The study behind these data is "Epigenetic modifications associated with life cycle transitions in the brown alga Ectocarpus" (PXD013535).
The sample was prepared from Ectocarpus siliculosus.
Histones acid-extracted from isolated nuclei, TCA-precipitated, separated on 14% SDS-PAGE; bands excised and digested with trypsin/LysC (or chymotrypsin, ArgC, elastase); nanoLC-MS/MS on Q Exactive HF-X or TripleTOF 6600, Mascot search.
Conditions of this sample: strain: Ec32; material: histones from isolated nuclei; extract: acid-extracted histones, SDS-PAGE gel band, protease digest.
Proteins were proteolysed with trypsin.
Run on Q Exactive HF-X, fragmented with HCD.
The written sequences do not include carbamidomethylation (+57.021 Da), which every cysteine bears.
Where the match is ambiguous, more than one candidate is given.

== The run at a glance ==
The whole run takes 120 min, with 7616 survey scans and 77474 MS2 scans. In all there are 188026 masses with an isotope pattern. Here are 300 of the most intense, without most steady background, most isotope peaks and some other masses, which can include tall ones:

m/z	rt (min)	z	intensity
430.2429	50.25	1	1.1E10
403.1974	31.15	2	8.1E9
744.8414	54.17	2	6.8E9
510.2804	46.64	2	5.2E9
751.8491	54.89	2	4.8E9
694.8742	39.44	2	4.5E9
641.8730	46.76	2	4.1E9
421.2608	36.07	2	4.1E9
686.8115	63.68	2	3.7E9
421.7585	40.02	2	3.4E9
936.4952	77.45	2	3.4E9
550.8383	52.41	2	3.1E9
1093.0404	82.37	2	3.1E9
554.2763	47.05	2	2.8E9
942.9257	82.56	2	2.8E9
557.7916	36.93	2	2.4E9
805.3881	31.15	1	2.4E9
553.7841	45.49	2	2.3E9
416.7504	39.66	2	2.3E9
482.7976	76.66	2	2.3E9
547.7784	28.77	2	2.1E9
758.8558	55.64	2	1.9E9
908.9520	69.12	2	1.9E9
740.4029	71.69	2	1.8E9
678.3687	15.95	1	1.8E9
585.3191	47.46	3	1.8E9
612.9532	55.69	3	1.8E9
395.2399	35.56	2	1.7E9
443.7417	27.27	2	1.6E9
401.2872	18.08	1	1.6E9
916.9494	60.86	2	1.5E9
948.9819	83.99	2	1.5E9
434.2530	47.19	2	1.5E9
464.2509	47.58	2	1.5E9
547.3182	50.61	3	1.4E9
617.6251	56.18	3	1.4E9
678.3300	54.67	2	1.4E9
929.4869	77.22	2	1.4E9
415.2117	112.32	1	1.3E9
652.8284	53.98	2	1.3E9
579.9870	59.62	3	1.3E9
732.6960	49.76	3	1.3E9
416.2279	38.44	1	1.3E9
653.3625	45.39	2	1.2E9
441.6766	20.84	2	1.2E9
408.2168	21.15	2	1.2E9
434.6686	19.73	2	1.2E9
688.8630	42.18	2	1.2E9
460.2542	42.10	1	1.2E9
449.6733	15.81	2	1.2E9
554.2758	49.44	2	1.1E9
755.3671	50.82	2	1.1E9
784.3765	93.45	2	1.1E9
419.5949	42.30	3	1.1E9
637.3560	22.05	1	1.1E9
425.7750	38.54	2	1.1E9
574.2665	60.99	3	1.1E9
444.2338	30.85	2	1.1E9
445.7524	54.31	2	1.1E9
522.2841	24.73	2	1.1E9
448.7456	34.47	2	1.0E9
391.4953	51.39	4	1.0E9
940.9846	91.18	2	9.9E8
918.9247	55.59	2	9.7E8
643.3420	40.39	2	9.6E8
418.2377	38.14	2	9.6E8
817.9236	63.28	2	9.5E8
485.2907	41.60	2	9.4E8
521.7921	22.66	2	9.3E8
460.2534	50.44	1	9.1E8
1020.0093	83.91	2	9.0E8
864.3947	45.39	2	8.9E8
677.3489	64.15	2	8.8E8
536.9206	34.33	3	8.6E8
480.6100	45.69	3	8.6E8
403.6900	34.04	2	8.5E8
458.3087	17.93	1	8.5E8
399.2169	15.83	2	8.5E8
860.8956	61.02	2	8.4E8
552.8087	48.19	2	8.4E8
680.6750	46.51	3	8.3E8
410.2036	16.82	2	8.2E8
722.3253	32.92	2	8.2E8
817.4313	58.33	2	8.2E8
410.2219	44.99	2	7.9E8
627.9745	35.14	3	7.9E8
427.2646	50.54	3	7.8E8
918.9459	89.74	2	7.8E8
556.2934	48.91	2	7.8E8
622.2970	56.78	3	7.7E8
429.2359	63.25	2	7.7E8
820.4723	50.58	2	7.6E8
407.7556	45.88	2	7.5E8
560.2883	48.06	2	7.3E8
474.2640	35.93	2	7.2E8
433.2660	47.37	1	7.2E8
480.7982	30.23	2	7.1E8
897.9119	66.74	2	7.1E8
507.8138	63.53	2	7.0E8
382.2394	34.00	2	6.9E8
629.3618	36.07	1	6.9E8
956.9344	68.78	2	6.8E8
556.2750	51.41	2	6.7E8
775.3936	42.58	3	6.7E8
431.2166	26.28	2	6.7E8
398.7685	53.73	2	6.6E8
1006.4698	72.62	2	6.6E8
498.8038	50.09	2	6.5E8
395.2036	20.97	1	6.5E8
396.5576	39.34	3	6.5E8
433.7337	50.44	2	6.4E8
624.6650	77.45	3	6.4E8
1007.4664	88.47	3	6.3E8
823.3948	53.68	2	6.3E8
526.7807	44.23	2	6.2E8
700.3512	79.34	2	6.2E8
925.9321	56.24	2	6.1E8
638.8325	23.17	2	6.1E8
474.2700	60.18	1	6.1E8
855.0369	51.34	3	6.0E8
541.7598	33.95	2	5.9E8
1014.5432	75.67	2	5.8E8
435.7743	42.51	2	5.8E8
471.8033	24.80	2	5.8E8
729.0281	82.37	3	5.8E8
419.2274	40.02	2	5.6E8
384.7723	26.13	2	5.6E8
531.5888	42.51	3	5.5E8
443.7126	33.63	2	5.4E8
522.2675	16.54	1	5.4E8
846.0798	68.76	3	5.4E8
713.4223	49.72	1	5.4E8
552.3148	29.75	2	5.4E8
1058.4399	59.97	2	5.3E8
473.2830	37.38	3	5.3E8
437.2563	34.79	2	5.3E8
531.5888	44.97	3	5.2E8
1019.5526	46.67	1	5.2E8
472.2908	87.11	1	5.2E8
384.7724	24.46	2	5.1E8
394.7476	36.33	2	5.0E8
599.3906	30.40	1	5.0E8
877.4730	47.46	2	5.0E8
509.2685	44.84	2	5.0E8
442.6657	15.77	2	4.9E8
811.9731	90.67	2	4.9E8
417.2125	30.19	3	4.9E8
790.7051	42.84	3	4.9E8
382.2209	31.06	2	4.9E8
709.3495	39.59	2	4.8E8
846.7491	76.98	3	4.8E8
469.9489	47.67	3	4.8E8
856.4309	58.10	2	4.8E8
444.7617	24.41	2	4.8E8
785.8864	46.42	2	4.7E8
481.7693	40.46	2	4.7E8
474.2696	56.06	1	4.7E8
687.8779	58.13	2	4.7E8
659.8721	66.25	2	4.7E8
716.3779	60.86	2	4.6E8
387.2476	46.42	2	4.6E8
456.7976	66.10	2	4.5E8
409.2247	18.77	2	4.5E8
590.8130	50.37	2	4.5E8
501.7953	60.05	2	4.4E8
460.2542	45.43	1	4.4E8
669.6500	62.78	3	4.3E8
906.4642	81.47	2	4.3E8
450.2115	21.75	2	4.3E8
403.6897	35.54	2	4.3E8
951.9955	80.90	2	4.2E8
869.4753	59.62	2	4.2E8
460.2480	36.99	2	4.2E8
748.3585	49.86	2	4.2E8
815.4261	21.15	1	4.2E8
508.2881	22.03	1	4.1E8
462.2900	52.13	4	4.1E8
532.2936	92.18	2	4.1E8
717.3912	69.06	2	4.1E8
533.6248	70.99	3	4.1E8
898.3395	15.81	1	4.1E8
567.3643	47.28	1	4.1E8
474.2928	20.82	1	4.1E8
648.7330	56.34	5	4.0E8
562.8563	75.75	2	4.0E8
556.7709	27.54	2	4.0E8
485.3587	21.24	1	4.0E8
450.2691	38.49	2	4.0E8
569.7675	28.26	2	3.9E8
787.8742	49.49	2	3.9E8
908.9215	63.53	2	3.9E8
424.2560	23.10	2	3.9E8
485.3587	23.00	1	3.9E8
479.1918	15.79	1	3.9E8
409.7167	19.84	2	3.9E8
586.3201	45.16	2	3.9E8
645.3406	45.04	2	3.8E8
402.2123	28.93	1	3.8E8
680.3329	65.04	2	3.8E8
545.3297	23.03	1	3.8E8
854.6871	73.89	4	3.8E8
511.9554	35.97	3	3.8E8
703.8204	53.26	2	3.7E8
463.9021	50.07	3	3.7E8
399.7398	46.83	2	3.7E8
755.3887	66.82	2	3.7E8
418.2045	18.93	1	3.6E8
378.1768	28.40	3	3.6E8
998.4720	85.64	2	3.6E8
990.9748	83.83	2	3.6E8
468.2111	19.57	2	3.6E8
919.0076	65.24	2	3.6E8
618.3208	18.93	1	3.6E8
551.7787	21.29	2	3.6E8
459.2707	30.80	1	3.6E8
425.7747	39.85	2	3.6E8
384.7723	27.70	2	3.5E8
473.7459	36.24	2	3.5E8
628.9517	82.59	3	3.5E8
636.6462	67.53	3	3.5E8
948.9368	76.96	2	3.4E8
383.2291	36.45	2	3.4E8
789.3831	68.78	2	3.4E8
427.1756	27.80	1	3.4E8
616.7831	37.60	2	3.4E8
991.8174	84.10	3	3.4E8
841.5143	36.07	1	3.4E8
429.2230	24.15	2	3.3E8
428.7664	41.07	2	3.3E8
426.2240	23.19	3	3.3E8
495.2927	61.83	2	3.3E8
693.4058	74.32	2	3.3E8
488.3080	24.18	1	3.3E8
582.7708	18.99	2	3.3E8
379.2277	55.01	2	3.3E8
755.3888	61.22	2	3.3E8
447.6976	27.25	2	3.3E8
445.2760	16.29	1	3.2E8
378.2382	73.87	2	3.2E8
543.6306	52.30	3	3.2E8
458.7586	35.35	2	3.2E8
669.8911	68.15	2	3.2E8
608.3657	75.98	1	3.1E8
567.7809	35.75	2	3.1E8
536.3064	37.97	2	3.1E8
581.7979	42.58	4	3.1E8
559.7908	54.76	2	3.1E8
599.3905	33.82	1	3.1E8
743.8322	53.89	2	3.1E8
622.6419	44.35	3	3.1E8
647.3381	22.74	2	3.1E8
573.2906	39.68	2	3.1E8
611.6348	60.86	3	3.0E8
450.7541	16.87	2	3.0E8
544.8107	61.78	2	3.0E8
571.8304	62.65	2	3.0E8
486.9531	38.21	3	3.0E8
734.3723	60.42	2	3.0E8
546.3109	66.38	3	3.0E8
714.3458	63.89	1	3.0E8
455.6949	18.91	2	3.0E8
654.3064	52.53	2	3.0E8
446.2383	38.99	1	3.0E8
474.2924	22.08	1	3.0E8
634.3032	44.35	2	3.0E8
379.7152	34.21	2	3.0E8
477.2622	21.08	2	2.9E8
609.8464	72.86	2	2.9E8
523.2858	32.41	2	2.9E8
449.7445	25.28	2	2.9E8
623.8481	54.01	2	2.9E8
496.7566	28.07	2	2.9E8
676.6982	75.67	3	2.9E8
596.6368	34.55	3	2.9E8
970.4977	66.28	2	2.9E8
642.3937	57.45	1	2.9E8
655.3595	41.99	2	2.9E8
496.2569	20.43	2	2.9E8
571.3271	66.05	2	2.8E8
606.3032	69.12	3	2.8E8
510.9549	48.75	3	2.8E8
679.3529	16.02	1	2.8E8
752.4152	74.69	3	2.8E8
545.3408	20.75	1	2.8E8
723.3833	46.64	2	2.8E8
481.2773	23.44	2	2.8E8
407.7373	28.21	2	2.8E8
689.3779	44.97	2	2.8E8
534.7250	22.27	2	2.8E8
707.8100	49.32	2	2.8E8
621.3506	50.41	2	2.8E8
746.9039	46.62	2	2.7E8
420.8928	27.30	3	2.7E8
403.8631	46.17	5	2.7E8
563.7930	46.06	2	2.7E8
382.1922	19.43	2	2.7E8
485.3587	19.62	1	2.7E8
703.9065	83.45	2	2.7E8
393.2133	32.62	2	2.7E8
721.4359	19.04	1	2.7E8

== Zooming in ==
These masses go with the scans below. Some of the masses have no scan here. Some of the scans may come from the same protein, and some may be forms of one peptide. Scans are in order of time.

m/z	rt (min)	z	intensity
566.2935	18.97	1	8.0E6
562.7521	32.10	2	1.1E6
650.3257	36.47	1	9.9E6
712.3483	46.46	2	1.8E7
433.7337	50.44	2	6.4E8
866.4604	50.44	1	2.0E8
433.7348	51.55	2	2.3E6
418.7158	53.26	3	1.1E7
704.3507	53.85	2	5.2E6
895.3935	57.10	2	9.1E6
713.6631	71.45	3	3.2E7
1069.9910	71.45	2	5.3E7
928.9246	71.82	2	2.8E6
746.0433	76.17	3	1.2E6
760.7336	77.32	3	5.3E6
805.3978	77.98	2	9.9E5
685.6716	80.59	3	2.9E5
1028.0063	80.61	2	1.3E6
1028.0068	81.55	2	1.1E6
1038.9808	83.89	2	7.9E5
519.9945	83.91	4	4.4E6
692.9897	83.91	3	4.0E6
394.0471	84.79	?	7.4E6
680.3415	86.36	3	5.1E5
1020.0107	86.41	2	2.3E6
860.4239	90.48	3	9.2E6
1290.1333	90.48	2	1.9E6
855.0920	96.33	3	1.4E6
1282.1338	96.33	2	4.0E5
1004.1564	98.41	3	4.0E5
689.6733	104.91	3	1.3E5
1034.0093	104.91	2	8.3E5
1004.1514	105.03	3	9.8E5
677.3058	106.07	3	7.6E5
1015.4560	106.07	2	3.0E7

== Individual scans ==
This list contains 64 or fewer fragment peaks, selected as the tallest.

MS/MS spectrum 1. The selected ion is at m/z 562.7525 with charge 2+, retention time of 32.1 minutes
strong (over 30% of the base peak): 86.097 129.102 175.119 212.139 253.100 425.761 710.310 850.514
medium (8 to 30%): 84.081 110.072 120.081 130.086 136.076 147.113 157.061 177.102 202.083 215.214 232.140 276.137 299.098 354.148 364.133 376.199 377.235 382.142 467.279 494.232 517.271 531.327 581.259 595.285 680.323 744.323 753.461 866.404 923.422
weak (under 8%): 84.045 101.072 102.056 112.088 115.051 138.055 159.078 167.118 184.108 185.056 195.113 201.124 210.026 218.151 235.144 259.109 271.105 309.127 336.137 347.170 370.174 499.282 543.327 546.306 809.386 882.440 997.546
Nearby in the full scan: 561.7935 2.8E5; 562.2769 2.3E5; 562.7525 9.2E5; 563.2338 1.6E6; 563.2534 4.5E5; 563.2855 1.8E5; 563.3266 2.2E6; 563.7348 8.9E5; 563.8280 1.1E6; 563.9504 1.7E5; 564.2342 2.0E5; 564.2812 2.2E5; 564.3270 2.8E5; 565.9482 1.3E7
Peak annotations:
ion	m/z
y1	175.119
y2	232.140
y3	347.170
y4	494.232
y5	595.285
y6	710.310
y7	809.386
y8	866.404
y9	923.422
b2	202.083
b2-NH3	185.056
b4-NH3	299.098
immonium R-NH3	112.088
immonium F	120.081
Proposed peptide: SNGGVDTFDGR
Estimated probability: 99%

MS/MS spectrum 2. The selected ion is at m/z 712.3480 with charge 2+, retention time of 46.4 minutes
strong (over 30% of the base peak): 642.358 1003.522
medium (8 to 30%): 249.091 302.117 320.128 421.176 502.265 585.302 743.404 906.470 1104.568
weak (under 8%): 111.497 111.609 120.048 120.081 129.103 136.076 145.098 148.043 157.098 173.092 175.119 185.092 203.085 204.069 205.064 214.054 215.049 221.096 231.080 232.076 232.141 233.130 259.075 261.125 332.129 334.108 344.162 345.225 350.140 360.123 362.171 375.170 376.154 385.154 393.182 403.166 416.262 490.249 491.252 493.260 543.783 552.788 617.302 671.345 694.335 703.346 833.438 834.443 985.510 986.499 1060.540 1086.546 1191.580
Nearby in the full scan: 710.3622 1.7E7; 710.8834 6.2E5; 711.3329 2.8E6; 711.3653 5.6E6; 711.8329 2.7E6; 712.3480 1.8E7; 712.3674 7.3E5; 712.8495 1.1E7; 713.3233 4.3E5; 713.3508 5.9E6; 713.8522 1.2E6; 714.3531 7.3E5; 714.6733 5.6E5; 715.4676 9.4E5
Peak annotations:
ion	m/z
y1	175.119
y2	232.141
y3	345.225
y4	416.262
y6	642.358
y7	743.404
y8	906.470
y9	1003.522
y9++	502.265
y10	1104.568
y10++	552.788
b2	173.092
b3	320.128
b4	421.176
y9-H2O	985.510
y9-NH3	986.499
y9-H2O++	493.260
y10-H2O++	543.783
y11-H2O++	617.302
b3-H2O	302.117
b4-H2O	403.166
a2	145.098
a4	393.182
precursor-H2O++	703.346
internal TM[Oxidation]-CO	221.096
internal TM[Oxidation]-H2O	231.080
internal PY-CO	233.130
internal TM[Oxidation]	249.091
internal PY	261.125
internal TM[Oxidation]T-H2O	332.129
internal TPY-H2O	344.162
internal TM[Oxidation]T	350.140
internal TPY	362.171
immonium Y	136.076
Proposed peptide: ATM[Oxidation]TPYTPEALGR
Estimated probability: 99%

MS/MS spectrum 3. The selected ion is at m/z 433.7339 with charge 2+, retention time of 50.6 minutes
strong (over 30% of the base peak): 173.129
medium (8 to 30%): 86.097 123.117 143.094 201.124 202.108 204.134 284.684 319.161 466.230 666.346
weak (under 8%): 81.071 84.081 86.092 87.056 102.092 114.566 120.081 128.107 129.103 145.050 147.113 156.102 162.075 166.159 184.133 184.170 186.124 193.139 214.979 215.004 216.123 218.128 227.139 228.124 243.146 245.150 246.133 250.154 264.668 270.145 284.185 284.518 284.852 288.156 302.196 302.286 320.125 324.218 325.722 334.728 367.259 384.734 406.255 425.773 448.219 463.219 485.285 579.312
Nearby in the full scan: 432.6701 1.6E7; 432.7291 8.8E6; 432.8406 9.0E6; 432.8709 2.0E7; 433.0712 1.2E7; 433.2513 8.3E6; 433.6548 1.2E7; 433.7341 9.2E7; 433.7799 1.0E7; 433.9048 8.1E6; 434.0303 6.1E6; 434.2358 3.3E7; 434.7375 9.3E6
Peak annotations:
ion	m/z
y1	147.113
y2	204.134
y3	319.161
y4	466.230
y5	579.312
y6	666.346
b2	201.124
b3	288.156
y1-H2O	129.103
y2-H2O	186.124
y4-H2O	448.219
b3-H2O	270.145
a2	173.129
internal FDG	320.125
internal SIFD	463.219
immonium K-NH3	84.081
immonium L/I	86.097
immonium F	120.081
Proposed peptide: SISIFDGK
Estimated probability: 99%

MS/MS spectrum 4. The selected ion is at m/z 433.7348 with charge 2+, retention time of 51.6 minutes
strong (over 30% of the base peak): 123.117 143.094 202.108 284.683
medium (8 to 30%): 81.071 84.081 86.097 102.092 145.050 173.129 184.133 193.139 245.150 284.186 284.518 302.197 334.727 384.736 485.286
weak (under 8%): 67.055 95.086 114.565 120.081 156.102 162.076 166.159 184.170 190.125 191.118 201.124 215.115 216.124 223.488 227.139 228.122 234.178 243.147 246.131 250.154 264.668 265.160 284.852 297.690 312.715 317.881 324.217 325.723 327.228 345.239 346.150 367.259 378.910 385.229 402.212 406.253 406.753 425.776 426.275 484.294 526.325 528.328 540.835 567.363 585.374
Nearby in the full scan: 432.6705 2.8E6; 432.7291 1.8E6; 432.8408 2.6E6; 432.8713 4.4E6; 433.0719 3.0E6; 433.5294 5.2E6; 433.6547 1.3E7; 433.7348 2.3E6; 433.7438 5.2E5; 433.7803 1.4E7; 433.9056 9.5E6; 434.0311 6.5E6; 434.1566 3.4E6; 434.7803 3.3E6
Peak annotations:
ion	m/z
b2	201.124
a2	173.129
immonium K-NH3	84.081
immonium L/I	86.097
immonium F	120.081
Proposed peptide: SISIFDGK
Estimated probability: 60%
Close rivals: none of these 40%

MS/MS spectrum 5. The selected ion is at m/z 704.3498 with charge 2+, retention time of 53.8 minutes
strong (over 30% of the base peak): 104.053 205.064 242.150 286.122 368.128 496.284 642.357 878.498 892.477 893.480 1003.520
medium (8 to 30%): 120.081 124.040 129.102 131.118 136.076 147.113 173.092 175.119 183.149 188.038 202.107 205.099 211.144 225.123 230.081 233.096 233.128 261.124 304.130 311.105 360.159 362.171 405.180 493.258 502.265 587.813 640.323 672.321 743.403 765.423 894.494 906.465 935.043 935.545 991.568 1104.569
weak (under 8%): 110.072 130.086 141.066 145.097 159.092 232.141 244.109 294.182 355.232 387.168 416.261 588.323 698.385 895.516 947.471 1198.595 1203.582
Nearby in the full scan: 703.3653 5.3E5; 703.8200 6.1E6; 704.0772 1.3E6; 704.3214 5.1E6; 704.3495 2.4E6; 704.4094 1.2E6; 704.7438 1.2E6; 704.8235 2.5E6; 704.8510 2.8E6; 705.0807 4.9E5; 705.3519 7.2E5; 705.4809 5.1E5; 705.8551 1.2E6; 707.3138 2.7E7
Compared with scan 2, the neutral mass is about 16.00 Da lighter. The peaks in common include that scan's y2, y4, y6, y7, y8, y9, y9++ and y10. Shifted by that mass: scan 2's b3 to 304.130, b4 to 405.180.
Peak annotations:
ion	m/z
y1	175.119
y2	232.141
y4	416.261
y6	642.357
y7	743.403
y8	906.465
y9	1003.520
y9++	502.265
y10	1104.569
b2	173.092
b3	304.130
b4	405.180
y9-H2O++	493.258
b3-H2O	286.122
b4-H2O	387.168
a2	145.097
internal ALG	242.150
internal TPY	362.171
immonium M	104.053
immonium Y	136.076
Proposed peptide: ATMTPYTPEALGR
Estimated probability: 99%

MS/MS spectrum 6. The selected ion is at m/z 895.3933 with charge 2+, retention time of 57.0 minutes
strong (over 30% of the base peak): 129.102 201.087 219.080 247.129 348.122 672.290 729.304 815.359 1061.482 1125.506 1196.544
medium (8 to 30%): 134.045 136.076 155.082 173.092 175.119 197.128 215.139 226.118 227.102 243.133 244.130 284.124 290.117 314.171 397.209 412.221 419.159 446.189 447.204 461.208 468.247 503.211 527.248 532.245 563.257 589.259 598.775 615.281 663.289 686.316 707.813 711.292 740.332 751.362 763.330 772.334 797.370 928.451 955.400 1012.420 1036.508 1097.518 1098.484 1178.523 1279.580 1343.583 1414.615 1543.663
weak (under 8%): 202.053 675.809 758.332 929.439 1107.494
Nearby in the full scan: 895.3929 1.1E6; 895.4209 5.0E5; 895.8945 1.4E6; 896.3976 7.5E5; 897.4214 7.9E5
Peak annotations:
ion	m/z
y1	134.045
y2	247.129
y10	1061.482
b4	446.189
b5	503.211
b7	729.304
b9	955.400
b10	1012.420
b11	1125.506
b11++	563.257
b12	1196.544
b12++	598.775
b13	1343.583
b13++	672.290
b14	1414.615
b14++	707.813
b15	1543.663
b15++	772.334
b7-H2O	711.292
b11-H2O	1107.494
b12-H2O	1178.523
b13-CH4SO	1279.580
b13-H2O++	663.289
b15-H2O++	763.330
a11	1097.518
internal GP	155.082
internal AE-CO	173.092
internal AE	201.087
internal EI-CO	215.139
internal AM[Oxidation]	219.080
internal PE	227.102
internal EI	243.133
internal DK	244.130
internal GPE	284.124
internal AM[Oxidation]A	290.117
internal AEI	314.171
internal M[Oxidation]AE	348.122
internal PEGL	397.209
internal KGPE	412.221
internal AM[Oxidation]AE	419.159
internal M[Oxidation]AEI	461.208
internal PEGLA	468.247
internal PEGLAM[Oxidation]	615.281
Proposed peptide: SDDKGPEPEGLAM[Oxidation]AEID
Estimated probability: 99%

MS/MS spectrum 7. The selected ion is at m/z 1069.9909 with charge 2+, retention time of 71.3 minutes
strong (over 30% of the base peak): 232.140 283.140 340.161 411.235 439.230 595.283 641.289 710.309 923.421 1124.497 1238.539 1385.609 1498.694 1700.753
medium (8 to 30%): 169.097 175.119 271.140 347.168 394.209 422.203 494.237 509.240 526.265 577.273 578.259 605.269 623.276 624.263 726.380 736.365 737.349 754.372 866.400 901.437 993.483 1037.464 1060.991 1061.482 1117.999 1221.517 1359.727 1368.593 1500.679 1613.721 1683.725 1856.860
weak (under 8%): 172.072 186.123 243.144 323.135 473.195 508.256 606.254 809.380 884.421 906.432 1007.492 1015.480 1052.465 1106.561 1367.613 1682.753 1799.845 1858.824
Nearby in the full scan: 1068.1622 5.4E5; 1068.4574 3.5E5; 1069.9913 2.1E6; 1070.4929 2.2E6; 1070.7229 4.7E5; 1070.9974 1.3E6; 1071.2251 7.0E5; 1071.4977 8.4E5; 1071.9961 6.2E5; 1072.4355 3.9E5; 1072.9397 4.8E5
Relative to scan 1, this peptide measures about 1014.48 Da heavier. Recurring here: that scan's y2, y3, y4, y5, y6, y7, y8 and y9.
Peak annotations:
ion	m/z
y1	175.119
y2	232.140
y3	347.168
y4	494.237
y5	595.283
y6	710.309
y7	809.380
y8	866.400
y9	923.421
y10	1037.464
y11	1124.497
y12	1238.539
y13	1385.609
y14	1498.694
y15	1613.721
y16	1700.753
b2	169.097
b3	283.140
b4	340.161
b5	439.230
b6	526.265
b7	641.289
b8	754.372
b9	901.437
b10	1015.480
y5-H2O	577.273
y5-NH3	578.259
y12-NH3	1221.517
y13-NH3	1368.593
y16-H2O	1682.753
y16-NH3	1683.725
b4-NH3	323.135
b5-NH3	422.203
b6-H2O	508.256
b6-NH3	509.240
b7-H2O	623.276
b7-NH3	624.263
b8-H2O	736.365
b8-NH3	737.349
b9-NH3	884.421
a5	411.235
a8	726.380
precursor-H2O++	1060.991
precursor-NH3++	1061.482
internal NG	172.072
internal NGV	271.140
Proposed peptide: PANGVSDIFNSNGGVDTFDGR
Estimated probability: 99%

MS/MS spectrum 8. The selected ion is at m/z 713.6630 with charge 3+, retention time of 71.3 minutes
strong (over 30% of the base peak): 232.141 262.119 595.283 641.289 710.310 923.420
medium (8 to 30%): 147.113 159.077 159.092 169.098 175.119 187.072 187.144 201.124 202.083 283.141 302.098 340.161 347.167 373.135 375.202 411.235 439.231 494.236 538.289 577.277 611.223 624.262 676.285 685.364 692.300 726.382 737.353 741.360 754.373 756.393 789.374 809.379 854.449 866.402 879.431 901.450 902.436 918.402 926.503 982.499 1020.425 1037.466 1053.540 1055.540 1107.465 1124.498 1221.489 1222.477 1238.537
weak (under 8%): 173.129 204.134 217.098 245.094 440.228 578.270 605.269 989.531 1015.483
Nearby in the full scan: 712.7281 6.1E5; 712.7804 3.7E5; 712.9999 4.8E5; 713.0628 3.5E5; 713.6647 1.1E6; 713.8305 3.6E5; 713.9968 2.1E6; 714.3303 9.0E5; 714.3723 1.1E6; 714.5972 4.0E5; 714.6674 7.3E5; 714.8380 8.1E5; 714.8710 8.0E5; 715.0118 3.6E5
Same neutral mass as scan 7, in a different charge state and at about the same time. The peaks in common include scan 7's y5, y6, y7, y8, y9, y10, y11 and y12.
Peak annotations:
ion	m/z
y1	175.119
y2	232.141
y3	347.167
y4	494.236
y5	595.283
y6	710.310
y7	809.379
y8	866.402
y9	923.420
y10	1037.466
y11	1124.498
y12	1238.537
b2	169.098
b3	283.141
b4	340.161
b5	439.231
b7	641.289
b8	754.373
b9	901.450
b10	1015.483
y5-H2O	577.277
y6-H2O	692.300
y11-NH3	1107.465
b7-NH3	624.262
b8-NH3	737.353
a5	411.235
a8	726.382
internal NS	202.083
internal FN	262.119
internal IFN	375.202
Proposed peptide: PANGVSDIFNSNGGVDTFDGR
Estimated probability: 99%

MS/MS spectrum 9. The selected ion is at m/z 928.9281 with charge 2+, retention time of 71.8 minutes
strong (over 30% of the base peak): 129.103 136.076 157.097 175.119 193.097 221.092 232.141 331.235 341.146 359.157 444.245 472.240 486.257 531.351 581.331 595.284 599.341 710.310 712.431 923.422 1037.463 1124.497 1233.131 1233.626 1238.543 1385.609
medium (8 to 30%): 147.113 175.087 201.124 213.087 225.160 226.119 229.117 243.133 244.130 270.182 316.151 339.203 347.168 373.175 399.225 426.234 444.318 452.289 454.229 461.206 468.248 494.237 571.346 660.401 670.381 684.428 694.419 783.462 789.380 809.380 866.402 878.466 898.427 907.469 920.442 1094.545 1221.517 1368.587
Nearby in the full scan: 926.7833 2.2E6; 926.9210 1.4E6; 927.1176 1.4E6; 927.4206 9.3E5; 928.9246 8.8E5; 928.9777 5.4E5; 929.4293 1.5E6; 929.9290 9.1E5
Relative to scan 8, this peptide measures about 282.13 Da lighter. Shared peaks include that scan's y5, y6, y7, y8, y9, y10, y11 and y12. Shifted by that mass: that scan's b7 to 359.157 (b4 here), b8 to 472.240 (b5 here).
Peak annotations:
ion	m/z
y1	175.119
y2	232.141
y3	347.168
y4	494.237
y5	595.284
y6	710.310
y7	809.380
y8	866.402
y9	923.422
y10	1037.463
y11	1124.497
y12	1238.543
y13	1385.609
b2	157.097
b3	244.130
b4	359.157
b5	472.240
y12-NH3	1221.517
y13-NH3	1368.587
b3-H2O	226.119
b4-H2O	341.146
b5-H2O	454.229
a2	129.103
a5	444.245
internal DI-CO	201.124
internal DI	229.117
internal SDI	316.151
internal GVDT	373.175
Proposed peptide: GVSDIFNSNGGVDTFDGR
Estimated probability: 99%

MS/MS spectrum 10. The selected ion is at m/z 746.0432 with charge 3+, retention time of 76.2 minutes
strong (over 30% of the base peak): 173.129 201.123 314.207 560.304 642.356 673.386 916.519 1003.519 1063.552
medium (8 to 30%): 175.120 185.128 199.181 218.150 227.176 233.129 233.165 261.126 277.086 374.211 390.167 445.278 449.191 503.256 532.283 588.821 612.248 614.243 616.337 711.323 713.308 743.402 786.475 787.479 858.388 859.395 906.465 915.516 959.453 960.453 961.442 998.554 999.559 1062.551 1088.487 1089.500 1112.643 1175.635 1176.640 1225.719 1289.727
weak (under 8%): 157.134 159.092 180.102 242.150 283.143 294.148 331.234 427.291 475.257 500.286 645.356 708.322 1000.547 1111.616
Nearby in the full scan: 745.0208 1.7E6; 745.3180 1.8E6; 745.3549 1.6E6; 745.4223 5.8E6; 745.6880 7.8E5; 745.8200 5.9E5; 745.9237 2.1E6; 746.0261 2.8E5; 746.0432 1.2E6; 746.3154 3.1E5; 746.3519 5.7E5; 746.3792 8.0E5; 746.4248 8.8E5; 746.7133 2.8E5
Compared with scan 2, this peptide measures about 812.43 Da heavier. Recurring here: scan 2's y1, y6, y7, y8 and y9.
Peak annotations:
ion	m/z
y1	175.120
y6	642.356
y7	743.402
y8	906.465
y9	1003.519
b2	185.128
a2	157.134
Proposed peptide: LATELGLDATM[Oxidation]TPYTPEALGR
Estimated probability: 90%

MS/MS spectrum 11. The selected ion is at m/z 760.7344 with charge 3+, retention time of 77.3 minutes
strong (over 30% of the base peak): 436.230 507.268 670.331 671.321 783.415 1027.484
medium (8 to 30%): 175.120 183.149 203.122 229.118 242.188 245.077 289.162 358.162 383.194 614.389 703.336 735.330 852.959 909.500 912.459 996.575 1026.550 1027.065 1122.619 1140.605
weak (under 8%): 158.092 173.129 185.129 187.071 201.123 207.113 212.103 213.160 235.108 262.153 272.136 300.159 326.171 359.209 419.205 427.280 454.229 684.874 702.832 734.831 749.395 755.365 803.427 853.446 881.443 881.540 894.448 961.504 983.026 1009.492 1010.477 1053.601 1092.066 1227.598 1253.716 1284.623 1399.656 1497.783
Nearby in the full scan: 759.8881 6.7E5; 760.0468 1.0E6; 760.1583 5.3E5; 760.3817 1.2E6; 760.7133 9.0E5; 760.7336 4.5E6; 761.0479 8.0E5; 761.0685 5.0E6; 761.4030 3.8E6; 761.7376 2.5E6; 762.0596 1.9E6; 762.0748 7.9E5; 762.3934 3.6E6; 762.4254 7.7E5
Peak annotations:
ion	m/z
y1	175.120
y3	289.162
y4	436.230
y5	507.268
y6	670.331
y7	783.415
y8	912.459
y9	1027.484
y11	1227.598
y12	1284.623
y13	1399.656
b2	242.188
b6	614.389
b9	881.540
b10	996.575
b11	1053.601
b13	1253.716
b14++	684.874
b15	1497.783
b15++	749.395
y1-NH3	158.092
y3-NH3	272.136
y4-NH3	419.205
y8-H2O	894.448
b12-H2O	1122.619
precursor++	1140.605
internal VT-CO	173.129
internal VT	201.123
internal YA-CO	207.113
internal ID	229.118
internal YA	235.108
internal DE	245.077
internal PID	326.171
internal IDE	358.162
internal GPID	383.194
Proposed peptide: LKVTTAGPIDGSIDELYAFGGR
Estimated probability: 99%

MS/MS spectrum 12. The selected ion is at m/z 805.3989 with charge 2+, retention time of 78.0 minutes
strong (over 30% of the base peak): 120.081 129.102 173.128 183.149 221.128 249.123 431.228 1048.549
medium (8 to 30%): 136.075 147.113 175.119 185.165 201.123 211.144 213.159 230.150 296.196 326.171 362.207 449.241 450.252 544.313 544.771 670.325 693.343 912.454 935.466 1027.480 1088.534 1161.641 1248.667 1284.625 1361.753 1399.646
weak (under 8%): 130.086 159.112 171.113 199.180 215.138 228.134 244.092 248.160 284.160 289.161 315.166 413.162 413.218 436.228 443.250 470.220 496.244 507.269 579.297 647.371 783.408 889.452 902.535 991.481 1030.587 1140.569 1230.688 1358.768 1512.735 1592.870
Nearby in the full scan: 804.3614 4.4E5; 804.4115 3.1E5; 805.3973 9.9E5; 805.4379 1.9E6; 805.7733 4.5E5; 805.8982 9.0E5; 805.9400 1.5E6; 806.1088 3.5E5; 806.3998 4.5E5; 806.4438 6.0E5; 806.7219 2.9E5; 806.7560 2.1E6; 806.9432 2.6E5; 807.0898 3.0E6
Compared with scan 11, the neutral mass is about 670.40 Da lighter. Shared peaks include scan 11's y4, y5, y6, y7, y8, y9, y12 and y13. Moved by the same mass: that scan's b9 to 211.144 (b2 here), b10 to 326.171 (b3 here).
Peak annotations:
ion	m/z
y1	175.119
y3	289.161
y4	436.228
y5	507.269
y6	670.325
y7	783.408
y8	912.454
y9	1027.480
y10	1140.569
y12	1284.625
y13	1399.646
y14	1512.735
b2	211.144
b3	326.171
b5	470.220
a2	183.149
immonium F	120.081
immonium Y	136.075
Proposed peptide: PIDGSIDELYAFGGR
Estimated probability: 99%

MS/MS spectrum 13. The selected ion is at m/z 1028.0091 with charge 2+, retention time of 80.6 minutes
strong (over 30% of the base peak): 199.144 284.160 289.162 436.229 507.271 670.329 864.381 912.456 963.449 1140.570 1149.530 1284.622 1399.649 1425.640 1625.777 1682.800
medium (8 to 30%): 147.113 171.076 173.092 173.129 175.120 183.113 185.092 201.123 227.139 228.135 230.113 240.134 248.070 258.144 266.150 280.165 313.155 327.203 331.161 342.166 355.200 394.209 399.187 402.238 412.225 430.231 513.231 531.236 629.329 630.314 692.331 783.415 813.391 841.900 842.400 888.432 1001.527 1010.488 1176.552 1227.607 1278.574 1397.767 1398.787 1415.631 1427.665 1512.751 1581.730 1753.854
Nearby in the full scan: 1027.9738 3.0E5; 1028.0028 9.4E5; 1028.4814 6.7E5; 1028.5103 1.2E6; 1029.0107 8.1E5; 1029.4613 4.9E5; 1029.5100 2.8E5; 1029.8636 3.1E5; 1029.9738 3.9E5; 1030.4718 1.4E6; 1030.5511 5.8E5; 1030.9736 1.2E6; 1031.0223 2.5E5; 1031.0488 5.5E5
Relative to scan 11, this peptide measures about 225.18 Da lighter. The peaks in common include that scan's y4, y5, y6, y7, y8, y11, y12 and y13.
Peak annotations:
ion	m/z
y1	175.120
y3	289.162
y4	436.229
y5	507.271
y6	670.329
y7	783.415
y8	912.456
y10	1140.570
y11	1227.607
y12	1284.622
y13	1399.649
y14	1512.751
y15	1625.777
y15++	813.391
y16	1682.800
y16++	841.900
y17	1753.854
b2	201.123
b5	430.231
b2-H2O	183.113
b3-H2O	284.160
b4-H2O	355.200
a2	173.129
a5	402.238
internal GP[Oxidation]	171.076
internal TA	173.092
internal P[Oxidation]I-CO	199.144
internal P[Oxidation]I	227.139
internal TAG	230.113
internal GSI-H2O	240.134
internal GSI	258.144
internal TTAG	331.161
internal P[Oxidation]ID	342.166
internal GP[Oxidation]ID	399.187
y16++ isotope	842.400
Proposed peptide: VTTAGP[Oxidation]IDGSIDELYAFGGR
Estimated probability: 90%

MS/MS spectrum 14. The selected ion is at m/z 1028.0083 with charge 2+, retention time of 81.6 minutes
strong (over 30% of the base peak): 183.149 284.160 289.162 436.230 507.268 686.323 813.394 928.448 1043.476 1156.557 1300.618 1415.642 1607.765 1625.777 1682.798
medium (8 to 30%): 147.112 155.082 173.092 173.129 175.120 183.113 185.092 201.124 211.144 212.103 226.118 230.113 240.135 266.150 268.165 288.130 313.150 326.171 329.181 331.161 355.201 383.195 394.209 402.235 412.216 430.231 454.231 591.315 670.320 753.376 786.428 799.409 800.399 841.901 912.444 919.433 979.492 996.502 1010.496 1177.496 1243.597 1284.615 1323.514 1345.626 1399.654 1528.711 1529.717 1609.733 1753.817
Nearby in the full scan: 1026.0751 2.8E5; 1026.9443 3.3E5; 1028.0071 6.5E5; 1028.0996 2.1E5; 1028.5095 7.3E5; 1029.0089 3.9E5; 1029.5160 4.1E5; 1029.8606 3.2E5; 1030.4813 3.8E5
Peak annotations: -
Proposed peptide: none found

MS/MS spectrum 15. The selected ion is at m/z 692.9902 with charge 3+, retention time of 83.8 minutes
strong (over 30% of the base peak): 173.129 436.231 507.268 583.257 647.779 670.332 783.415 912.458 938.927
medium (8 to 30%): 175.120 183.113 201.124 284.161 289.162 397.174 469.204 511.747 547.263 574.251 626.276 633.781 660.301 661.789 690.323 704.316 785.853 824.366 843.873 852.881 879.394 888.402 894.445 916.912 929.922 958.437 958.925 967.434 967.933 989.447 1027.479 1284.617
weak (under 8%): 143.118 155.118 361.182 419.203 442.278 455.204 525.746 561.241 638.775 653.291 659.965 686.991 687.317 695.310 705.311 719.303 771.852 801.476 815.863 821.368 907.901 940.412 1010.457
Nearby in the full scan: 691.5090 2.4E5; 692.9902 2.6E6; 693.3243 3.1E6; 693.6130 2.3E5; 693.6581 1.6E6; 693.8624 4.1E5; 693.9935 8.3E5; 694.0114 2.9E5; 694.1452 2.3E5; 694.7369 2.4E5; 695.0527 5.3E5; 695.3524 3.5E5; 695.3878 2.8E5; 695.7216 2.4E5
Against scan 13, the neutral mass is about 21.95 Da heavier. Shared peaks include that scan's y1, y3, y4, y5, y6, y7, y8 and y12. Shifted by that mass, divided by the ion's charge: that scan's y15++ to 824.366, y16++ to 852.881.
Peak annotations:
ion	m/z
y1	175.120
y3	289.162
y4	436.231
y5	507.268
y6	670.332
y7	783.415
y8	912.458
y9	1027.479
y12	1284.617
y13++	719.303
y15++	824.366
y16++	852.881
y17++	888.402
y18++	938.927
y19++	989.447
y19+++	659.965
b2	201.124
y4-NH3	419.203
y8-H2O	894.445
y9-NH3	1010.457
y15-NH3++	815.863
y16-H2O++	843.873
y17-H2O++	879.394
y18-H2O++	929.922
b2-H2O	183.113
b3-H2O	284.161
a2	173.129
precursor-H2O+++	686.991
precursor-NH3+++	687.317
y19+++ isotope	660.301
Proposed peptide: VTTAGPIDGSIDELYAFGGR with a calcium ion in place of two protons (+37.947 Da); the site is not settled
Estimated probability: 90%

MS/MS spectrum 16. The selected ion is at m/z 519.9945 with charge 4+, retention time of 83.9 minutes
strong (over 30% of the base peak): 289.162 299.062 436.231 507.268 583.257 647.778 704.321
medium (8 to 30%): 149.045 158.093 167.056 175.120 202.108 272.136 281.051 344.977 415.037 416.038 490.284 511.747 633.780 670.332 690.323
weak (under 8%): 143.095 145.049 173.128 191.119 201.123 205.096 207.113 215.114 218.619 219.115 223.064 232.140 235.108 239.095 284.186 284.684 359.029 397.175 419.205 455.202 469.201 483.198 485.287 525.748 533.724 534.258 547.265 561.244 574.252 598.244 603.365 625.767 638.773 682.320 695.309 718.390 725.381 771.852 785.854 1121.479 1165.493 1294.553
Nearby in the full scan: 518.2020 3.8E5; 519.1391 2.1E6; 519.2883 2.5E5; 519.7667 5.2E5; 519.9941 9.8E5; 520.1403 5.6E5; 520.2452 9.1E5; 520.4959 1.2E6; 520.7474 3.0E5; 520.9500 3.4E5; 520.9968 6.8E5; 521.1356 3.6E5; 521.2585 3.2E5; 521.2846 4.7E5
Peak annotations:
ion	m/z
y1	175.120
y2	232.140
y3	289.162
y4	436.231
y4++	218.619
y5	507.268
y6	670.332
b2	201.123
b13	1294.553
y1-NH3	158.093
y2-NH3	215.114
y3-NH3	272.136
y4-NH3	419.205
a2	173.128
Proposed peptide: VTTAGPIDGSIDELYAFGGR with a calcium ion in place of two protons (+37.947 Da) (unlocalised)
Estimated probability: 40%
Close rivals: none of these 60%

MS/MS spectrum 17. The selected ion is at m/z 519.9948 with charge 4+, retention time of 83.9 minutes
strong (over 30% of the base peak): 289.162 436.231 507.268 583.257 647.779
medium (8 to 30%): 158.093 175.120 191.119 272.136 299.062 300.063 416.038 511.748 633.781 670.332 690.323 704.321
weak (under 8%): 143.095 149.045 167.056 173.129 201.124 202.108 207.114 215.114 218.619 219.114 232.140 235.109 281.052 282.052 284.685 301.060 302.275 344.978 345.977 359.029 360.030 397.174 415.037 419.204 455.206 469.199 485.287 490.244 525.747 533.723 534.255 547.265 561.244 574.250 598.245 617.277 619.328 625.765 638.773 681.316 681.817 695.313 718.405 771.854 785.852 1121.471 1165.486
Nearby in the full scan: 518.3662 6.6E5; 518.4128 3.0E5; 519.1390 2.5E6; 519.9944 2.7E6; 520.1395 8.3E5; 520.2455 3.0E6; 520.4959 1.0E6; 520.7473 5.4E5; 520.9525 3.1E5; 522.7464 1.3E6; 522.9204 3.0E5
Peak annotations:
ion	m/z
y1	175.120
y2	232.140
y3	289.162
y4	436.231
y4++	218.619
y5	507.268
y6	670.332
b2	201.124
y1-NH3	158.093
y2-NH3	215.114
y3-NH3	272.136
y4-NH3	419.204
y5-NH3	490.244
a2	173.129
Proposed peptide: VTTAGPIDGSIDELYAFGGR + a calcium ion in place of two protons (+37.947 Da) (site open)
Estimated probability: 40%
Close rivals: none of these 60%

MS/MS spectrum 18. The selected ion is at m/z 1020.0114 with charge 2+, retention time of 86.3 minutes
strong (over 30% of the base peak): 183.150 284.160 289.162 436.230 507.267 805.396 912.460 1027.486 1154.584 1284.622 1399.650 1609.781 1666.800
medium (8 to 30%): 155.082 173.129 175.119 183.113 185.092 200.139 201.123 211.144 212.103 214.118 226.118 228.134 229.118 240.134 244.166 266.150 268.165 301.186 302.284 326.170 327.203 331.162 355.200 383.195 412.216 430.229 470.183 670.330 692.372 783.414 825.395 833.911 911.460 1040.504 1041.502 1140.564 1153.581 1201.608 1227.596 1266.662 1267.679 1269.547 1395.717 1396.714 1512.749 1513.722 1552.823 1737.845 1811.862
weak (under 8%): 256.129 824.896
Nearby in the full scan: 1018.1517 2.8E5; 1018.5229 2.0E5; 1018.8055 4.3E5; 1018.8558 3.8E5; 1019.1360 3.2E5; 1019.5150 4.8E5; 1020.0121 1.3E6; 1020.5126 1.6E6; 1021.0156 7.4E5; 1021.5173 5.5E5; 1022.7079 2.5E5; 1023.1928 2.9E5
Against scan 13, the neutral mass is about 16.00 Da lighter. Recurring here: that scan's y5, y6, y7, y8, y10, y11, y12 and y13. Shifted by that mass, divided by the ion's charge: that scan's y15 to 1609.781, y15++ to 805.396, y16 to 1666.800, y16++ to 833.911, y17 to 1737.845.
Peak annotations:
ion	m/z
y1	175.119
y3	289.162
y4	436.230
y5	507.267
y6	670.330
y7	783.414
y8	912.460
y9	1027.486
y10	1140.564
y11	1227.596
y12	1284.622
y13	1399.650
y15	1609.781
y15++	805.396
y16	1666.800
y16++	833.911
y17	1737.845
b2	201.123
b5	430.229
y16-H2O++	824.896
y16-NH3++	825.395
b2-H2O	183.113
b3-H2O	284.160
b4-H2O	355.200
b5-H2O	412.216
a2	173.129
internal GP	155.082
internal PI-CO	183.150
internal PI	211.144
internal AGP	226.118
internal ID	229.118
internal GPI	268.165
internal PID	326.170
internal TTAG	331.162
internal GPID	383.195
Proposed peptide: VTTAGPIDGSIDELYAFGGR
Estimated probability: 99%

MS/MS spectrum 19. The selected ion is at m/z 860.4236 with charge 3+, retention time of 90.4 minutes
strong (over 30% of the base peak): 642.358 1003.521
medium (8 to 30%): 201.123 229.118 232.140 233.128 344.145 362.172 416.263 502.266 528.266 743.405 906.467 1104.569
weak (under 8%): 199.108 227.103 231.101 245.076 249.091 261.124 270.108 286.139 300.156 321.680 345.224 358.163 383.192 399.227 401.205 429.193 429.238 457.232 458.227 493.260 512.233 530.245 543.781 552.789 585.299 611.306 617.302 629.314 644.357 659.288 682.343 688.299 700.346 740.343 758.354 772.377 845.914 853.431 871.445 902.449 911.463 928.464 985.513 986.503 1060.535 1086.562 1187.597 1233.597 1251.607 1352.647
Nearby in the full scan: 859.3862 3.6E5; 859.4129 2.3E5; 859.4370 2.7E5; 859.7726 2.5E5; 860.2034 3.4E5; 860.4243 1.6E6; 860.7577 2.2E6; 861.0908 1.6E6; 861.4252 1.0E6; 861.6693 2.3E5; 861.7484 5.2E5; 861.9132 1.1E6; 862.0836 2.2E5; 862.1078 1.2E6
Compared with scan 10, the neutral mass is about 343.14 Da heavier. Shared peaks include that scan's y6, y7, y8 and y9. Shifted by that mass: that scan's b2 to 528.266 (b5 here).
Peak annotations:
ion	m/z
y2	232.140
y3	345.224
y4	416.263
y6	642.358
y6++	321.680
y7	743.405
y8	906.467
y9	1003.521
y9++	502.266
y10	1104.569
y10++	552.789
y11	1251.607
y12	1352.647
y17++	911.463
b2	229.118
b3	344.145
b4	457.232
b5	528.266
b6	629.314
b7	758.354
b8	871.445
b9	928.464
y9-H2O	985.513
y9-NH3	986.503
y9-H2O++	493.260
y10-H2O	1086.562
y10-H2O++	543.781
y11-H2O	1233.597
y11-H2O++	617.302
y16-H2O++	845.914
y17-H2O++	902.449
b6-H2O	611.306
b7-H2O	740.343
b8-H2O	853.431
a2	201.123
internal TP	199.108
internal PE	227.103
internal PY-CO	233.128
internal ED	245.076
internal TM[Oxidation]	249.091
internal PY	261.124
internal GLD	286.139
internal DLA	300.156
internal EDL	358.163
internal TPY	362.172
internal LGLD	399.227
internal DLAT	401.205
Proposed peptide: VEDLATELGLDATM[Oxidation]TPYTPEALGR
Estimated probability: 99%

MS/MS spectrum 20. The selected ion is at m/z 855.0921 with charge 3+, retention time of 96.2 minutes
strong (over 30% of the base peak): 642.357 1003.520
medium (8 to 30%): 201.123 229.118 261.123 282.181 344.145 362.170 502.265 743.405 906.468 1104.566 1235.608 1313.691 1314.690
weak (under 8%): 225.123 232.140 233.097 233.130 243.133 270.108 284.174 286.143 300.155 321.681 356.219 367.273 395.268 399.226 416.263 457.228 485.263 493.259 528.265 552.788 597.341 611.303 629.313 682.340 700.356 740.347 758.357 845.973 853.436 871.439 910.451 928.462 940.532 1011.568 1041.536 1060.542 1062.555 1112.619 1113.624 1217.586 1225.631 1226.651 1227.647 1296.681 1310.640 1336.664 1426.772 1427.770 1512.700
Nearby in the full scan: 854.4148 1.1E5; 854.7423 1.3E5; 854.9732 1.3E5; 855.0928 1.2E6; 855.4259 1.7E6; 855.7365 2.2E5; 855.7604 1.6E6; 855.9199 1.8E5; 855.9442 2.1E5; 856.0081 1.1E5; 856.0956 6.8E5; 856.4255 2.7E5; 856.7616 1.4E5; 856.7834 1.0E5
Compared with scan 19, this peptide measures about 15.99 Da lighter. The peaks in common include that scan's y6, y6++, y7, y8, y9, y9++, y10 and y10++. Moved by the same mass: scan 19's y11 to 1235.608, y12 to 1336.664.
Peak annotations:
ion	m/z
y2	232.140
y4	416.263
y6	642.357
y6++	321.681
y7	743.405
y8	906.468
y9	1003.520
y9++	502.265
y10	1104.566
y10++	552.788
y11	1235.608
y12	1336.664
b2	229.118
b3	344.145
b4	457.228
b5	528.265
b6	629.313
b7	758.357
b8	871.439
b9	928.462
y9-H2O++	493.259
b6-H2O	611.303
b7-H2O	740.347
b8-H2O	853.436
b9-H2O	910.451
b13-H2O	1310.640
a2	201.123
internal EL-H2O	225.123
internal TM	233.097
internal PY-CO	233.130
internal EL	243.133
internal PY	261.123
internal DLA	300.155
internal TPY	362.170
internal LGLD	399.226
Proposed peptide: VEDLATELGLDATMTPYTPEALGR
Estimated probability: 99%

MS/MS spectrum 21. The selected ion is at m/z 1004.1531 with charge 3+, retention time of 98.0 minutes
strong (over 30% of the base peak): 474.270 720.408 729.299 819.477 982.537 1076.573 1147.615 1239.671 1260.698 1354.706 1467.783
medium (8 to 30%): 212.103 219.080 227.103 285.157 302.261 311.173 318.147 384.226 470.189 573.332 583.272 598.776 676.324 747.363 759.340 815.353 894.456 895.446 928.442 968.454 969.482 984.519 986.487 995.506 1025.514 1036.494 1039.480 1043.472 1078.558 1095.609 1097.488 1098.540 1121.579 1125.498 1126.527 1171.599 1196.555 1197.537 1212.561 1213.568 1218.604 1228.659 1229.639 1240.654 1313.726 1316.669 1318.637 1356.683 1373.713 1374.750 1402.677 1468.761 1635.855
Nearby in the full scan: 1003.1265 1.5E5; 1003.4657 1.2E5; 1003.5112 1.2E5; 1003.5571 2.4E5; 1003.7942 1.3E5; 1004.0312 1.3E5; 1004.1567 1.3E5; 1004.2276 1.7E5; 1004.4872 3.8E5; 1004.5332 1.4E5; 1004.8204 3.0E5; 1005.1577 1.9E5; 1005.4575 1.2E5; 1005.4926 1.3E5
Compared with scan 6, this peptide measures about 1220.67 Da heavier. Recurring here: that scan's b7, b11, b12 and b12++. Shifted by that mass: that scan's y1 to 1354.706 (y12 here), y2 to 1467.783 (y13 here).
Peak annotations:
ion	m/z
y4	474.270
y5	573.332
y6	720.408
y7	819.477
y8	982.537
y9	1095.609
y11	1239.671
y12	1354.706
y13	1467.783
b7	729.299
b11	1125.498
b12	1196.555
b12++	598.776
Proposed peptide: SDDKGPEPEGLAM[Oxidation]AEIDGSIYVFVGLER
Estimated probability: 90%

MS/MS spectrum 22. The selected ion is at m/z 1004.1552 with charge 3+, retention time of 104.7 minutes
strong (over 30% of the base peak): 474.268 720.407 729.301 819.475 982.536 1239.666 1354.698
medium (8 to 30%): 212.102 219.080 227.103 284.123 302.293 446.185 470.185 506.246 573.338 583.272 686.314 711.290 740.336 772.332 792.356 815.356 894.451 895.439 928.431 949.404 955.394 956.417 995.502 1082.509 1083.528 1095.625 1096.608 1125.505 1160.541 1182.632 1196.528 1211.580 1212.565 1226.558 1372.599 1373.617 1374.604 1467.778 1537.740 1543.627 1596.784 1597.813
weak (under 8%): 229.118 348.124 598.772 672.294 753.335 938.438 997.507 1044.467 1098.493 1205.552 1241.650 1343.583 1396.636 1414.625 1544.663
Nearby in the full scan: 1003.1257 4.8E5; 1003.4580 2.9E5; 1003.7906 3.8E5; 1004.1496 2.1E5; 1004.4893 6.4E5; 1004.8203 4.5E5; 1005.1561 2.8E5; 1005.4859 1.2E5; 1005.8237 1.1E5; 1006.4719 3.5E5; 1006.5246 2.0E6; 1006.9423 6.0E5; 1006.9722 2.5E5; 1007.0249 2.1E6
Same precursor as scan 21, but 7 min later. Recurring here: scan 21's y5, y6, y7, y8, y9, y11, y12 and y13.
Peak annotations:
ion	m/z
y4	474.268
y5	573.338
y6	720.407
y7	819.475
y8	982.536
y9	1095.625
y10	1182.632
y11	1239.666
y12	1354.698
y13	1467.778
b4	446.185
b7	729.301
b9	955.394
b11	1125.505
b12	1196.528
b12++	598.772
b13	1343.583
b13++	672.294
b14	1414.625
b15	1543.627
b15++	772.332
b7-H2O	711.290
b19-H2O++	949.404
internal AM[Oxidation]	219.080
internal PE	227.103
internal ID	229.118
internal GPE	284.123
internal M[Oxidation]AE	348.124
Proposed peptide: SDDKGPEPEGLAM[Oxidation]AEIDGSIYVFVGLER
Estimated probability: 99%
Likely also present: NPEEIPFTSTGAEYVCESTGAFLTEEK/3 at m/z 1002.79, with b2 212.102, b4 470.185, y4 506.246, b5 583.272, y8 894.451, y9 995.502, y11 1211.580, b13 1373.617

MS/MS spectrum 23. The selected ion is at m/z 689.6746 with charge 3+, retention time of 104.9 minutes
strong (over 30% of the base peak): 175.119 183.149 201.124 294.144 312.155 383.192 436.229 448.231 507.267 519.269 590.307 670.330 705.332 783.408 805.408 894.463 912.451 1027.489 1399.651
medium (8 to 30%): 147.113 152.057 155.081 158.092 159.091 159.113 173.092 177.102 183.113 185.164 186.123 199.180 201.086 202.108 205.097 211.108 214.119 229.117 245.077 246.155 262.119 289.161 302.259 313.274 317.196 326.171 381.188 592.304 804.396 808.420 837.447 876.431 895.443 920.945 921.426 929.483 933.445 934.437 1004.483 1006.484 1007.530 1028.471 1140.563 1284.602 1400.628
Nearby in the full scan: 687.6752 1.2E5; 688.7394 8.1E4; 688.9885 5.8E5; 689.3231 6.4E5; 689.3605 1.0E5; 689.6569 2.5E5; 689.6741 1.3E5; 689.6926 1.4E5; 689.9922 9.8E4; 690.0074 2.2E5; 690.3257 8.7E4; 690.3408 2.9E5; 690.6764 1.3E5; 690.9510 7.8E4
Compared with scan 18, this peptide measures about 27.99 Da heavier. Recurring here: that scan's y5, y6, y7, y8, y9, y10, y13 and y15++. Shifted by that mass: that scan's b2 to 229.117.
Peak annotations:
ion	m/z
y1	175.119
y3	289.161
y4	436.229
y5	507.267
y6	670.330
y7	783.408
y8	912.451
y9	1027.489
y10	1140.563
y13	1399.651
y15++	805.408
b2	229.117
b13	1284.602
y1-NH3	158.092
y8-H2O	894.463
y8-NH3	895.443
b2-H2O	211.108
b3-H2O	312.155
b4-H2O	383.192
a2	201.124
internal GP	155.081
internal TA	173.092
internal FG-CO	177.102
internal FG	205.097
internal DE	245.077
internal FGG	262.119
internal PID	326.171
Proposed peptide: [Formyl]-VTTAGPIDGSIDELYAFGGR
Estimated probability: 85%
Close rivals: none of these 15%

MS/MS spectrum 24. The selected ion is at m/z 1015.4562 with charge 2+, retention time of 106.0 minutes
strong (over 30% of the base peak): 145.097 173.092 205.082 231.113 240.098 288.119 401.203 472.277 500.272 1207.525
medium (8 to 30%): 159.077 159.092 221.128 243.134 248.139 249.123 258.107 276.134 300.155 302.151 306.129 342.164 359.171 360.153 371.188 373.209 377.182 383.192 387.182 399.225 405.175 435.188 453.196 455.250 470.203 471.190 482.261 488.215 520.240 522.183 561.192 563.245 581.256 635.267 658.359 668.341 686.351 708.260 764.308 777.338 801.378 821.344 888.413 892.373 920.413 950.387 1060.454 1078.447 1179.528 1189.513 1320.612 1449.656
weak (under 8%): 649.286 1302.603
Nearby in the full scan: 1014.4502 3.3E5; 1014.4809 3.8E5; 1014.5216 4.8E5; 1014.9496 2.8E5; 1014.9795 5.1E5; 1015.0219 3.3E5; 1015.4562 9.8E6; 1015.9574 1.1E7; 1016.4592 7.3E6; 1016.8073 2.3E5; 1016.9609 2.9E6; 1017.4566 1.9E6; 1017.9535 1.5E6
Peak annotations:
ion	m/z
y2	205.082
y3	306.129
y4	453.196
y5	581.256
b2	159.077
b3	288.119
b4	401.203
b5	500.272
b6	686.351
b7	801.378
b8	888.413
b10	1060.454
b11	1207.525
b12	1320.612
b13	1449.656
y4-H2O	435.188
y5-H2O	563.245
b4-H2O	383.192
b5-H2O	482.261
b6-H2O	668.341
b11-H2O	1189.513
b12-H2O	1302.603
a4	373.209
a5	472.277
a6	658.359
a11	1179.528
internal TA-CO	145.097
internal TA	173.092
internal FT-CO	221.128
internal FT-H2O	231.113
internal EQ-H2O	240.098
internal EL	243.134
internal QF-CO	248.139
internal FT	249.123
internal EQ	258.107
internal QF	276.134
internal GEL	300.155
internal QFT-H2O	359.171
internal QFT	377.182
internal GELV	399.225
internal EQF	405.175
internal VWDS	488.215
immonium W	159.092
Proposed peptide: TGELVWDSGDFIEQFTAD
Estimated probability: 99%

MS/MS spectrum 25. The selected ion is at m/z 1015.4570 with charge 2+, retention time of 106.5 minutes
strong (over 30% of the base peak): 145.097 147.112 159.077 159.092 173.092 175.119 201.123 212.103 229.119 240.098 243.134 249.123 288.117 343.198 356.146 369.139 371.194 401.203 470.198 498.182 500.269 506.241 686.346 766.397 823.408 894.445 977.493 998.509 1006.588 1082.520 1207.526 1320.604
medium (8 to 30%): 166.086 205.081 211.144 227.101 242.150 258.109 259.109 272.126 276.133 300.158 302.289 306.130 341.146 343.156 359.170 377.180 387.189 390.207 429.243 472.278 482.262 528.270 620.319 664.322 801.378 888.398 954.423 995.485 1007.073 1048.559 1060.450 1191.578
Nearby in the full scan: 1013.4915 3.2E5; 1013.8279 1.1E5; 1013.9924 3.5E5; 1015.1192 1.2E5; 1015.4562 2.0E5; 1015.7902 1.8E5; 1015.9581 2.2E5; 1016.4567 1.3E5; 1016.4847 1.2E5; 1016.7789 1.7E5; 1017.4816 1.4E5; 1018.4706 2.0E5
The same precursor as scan 24 and at about the same time. Recurring here: scan 24's b6, b7, b8, b10, b11, b12, y2 and y3.
Peak annotations:
ion	m/z
y2	205.081
y3	306.130
b2	159.077
b3	288.117
b4	401.203
b5	500.269
b6	686.346
b7	801.378
b8	888.398
b10	1060.450
b11	1207.526
b12	1320.604
b5-H2O	482.262
a5	472.278
internal QFT-H2O	359.170
internal IEQ	371.194
internal QFT	377.180
immonium W	159.092
Proposed peptide: TGELVWDSGDFIEQFTAD
Estimated probability: 99%

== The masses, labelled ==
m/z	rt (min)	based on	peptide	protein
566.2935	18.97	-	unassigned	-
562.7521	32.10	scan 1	SNGGVDTFDGR	Alkaline phosphatase (D7FLI4)
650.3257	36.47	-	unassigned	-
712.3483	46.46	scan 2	ATM[Oxidation]TPYTPEALGR	Alkaline phosphatase (D7FLI4)
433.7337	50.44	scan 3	SISIFDGK	Alkaline phosphatase (D7FLI4)
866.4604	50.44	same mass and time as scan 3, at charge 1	SISIFDGK	Alkaline phosphatase (D7FLI4)
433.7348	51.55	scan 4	SISIFDGK (uncertain)	Alkaline phosphatase (D7FLI4), if the peptide is right
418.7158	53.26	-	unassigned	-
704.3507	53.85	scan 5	ATMTPYTPEALGR	Alkaline phosphatase (D7FLI4)
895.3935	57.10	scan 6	SDDKGPEPEGLAM[Oxidation]AEID	Alkaline phosphatase (D7FLI4)
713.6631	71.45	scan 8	PANGVSDIFNSNGGVDTFDGR	Alkaline phosphatase (D7FLI4)
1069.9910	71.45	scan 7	PANGVSDIFNSNGGVDTFDGR	Alkaline phosphatase (D7FLI4)
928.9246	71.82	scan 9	GVSDIFNSNGGVDTFDGR	Alkaline phosphatase (D7FLI4)
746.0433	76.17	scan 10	LATELGLDATM[Oxidation]TPYTPEALGR	Alkaline phosphatase (D7FLI4)
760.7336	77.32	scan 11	LKVTTAGPIDGSIDELYAFGGR	Alkaline phosphatase (D7FLI4)
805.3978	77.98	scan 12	PIDGSIDELYAFGGR	Alkaline phosphatase (D7FLI4)
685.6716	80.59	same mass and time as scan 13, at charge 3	VTTAGP[Oxidation]IDGSIDELYAFGGR	Alkaline phosphatase (D7FLI4)
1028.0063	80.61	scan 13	VTTAGP[Oxidation]IDGSIDELYAFGGR	Alkaline phosphatase (D7FLI4)
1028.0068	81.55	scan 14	unassigned	-
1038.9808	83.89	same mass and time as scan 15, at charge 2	VTTAGPIDGSIDELYAFGGR + a calcium ion in place of two protons (+37.947 Da) (site open)	Alkaline phosphatase (D7FLI4)
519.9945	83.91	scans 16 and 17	VTTAGPIDGSIDELYAFGGR with a calcium ion in place of two protons (+37.947 Da); the site is not settled (only a guess)	Alkaline phosphatase (D7FLI4), if the peptide is right
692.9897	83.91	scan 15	VTTAGPIDGSIDELYAFGGR, carrying a calcium ion in place of two protons (+37.947 Da) at an undetermined site	Alkaline phosphatase (D7FLI4)
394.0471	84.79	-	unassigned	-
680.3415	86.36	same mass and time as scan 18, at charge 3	VTTAGPIDGSIDELYAFGGR	Alkaline phosphatase (D7FLI4)
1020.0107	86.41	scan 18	VTTAGPIDGSIDELYAFGGR	Alkaline phosphatase (D7FLI4)
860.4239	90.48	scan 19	VEDLATELGLDATM[Oxidation]TPYTPEALGR	Alkaline phosphatase (D7FLI4)
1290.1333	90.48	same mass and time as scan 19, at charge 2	VEDLATELGLDATM[Oxidation]TPYTPEALGR	Alkaline phosphatase (D7FLI4)
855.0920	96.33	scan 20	VEDLATELGLDATMTPYTPEALGR	Alkaline phosphatase (D7FLI4)
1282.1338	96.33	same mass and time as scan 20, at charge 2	VEDLATELGLDATMTPYTPEALGR	Alkaline phosphatase (D7FLI4)
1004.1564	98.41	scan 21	SDDKGPEPEGLAM[Oxidation]AEIDGSIYVFVGLER	Alkaline phosphatase (D7FLI4)
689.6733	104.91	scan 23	[Formyl]-VTTAGPIDGSIDELYAFGGR	Alkaline phosphatase (D7FLI4)
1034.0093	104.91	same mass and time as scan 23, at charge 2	[Formyl]-VTTAGPIDGSIDELYAFGGR	Alkaline phosphatase (D7FLI4)
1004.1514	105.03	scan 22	SDDKGPEPEGLAM[Oxidation]AEIDGSIYVFVGLER	Alkaline phosphatase (D7FLI4)
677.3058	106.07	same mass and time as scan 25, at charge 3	TGELVWDSGDFIEQFTAD	Alkaline phosphatase (D7FLI4)
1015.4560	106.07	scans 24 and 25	TGELVWDSGDFIEQFTAD	Alkaline phosphatase (D7FLI4)

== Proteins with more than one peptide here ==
- Scans 1, 2, 3, 5, 6, 7, 8, 9, 10, 11, 12, 13, 15, 18, 19, 20, 21, 22, 23, 24 and 25: 13 peptides of Alkaline phosphatase (Esi_0016_0048, D7FLI4). These scans cover residues 316-436 of its 503 residues. Scans 4, 16 and 17 may belong here too.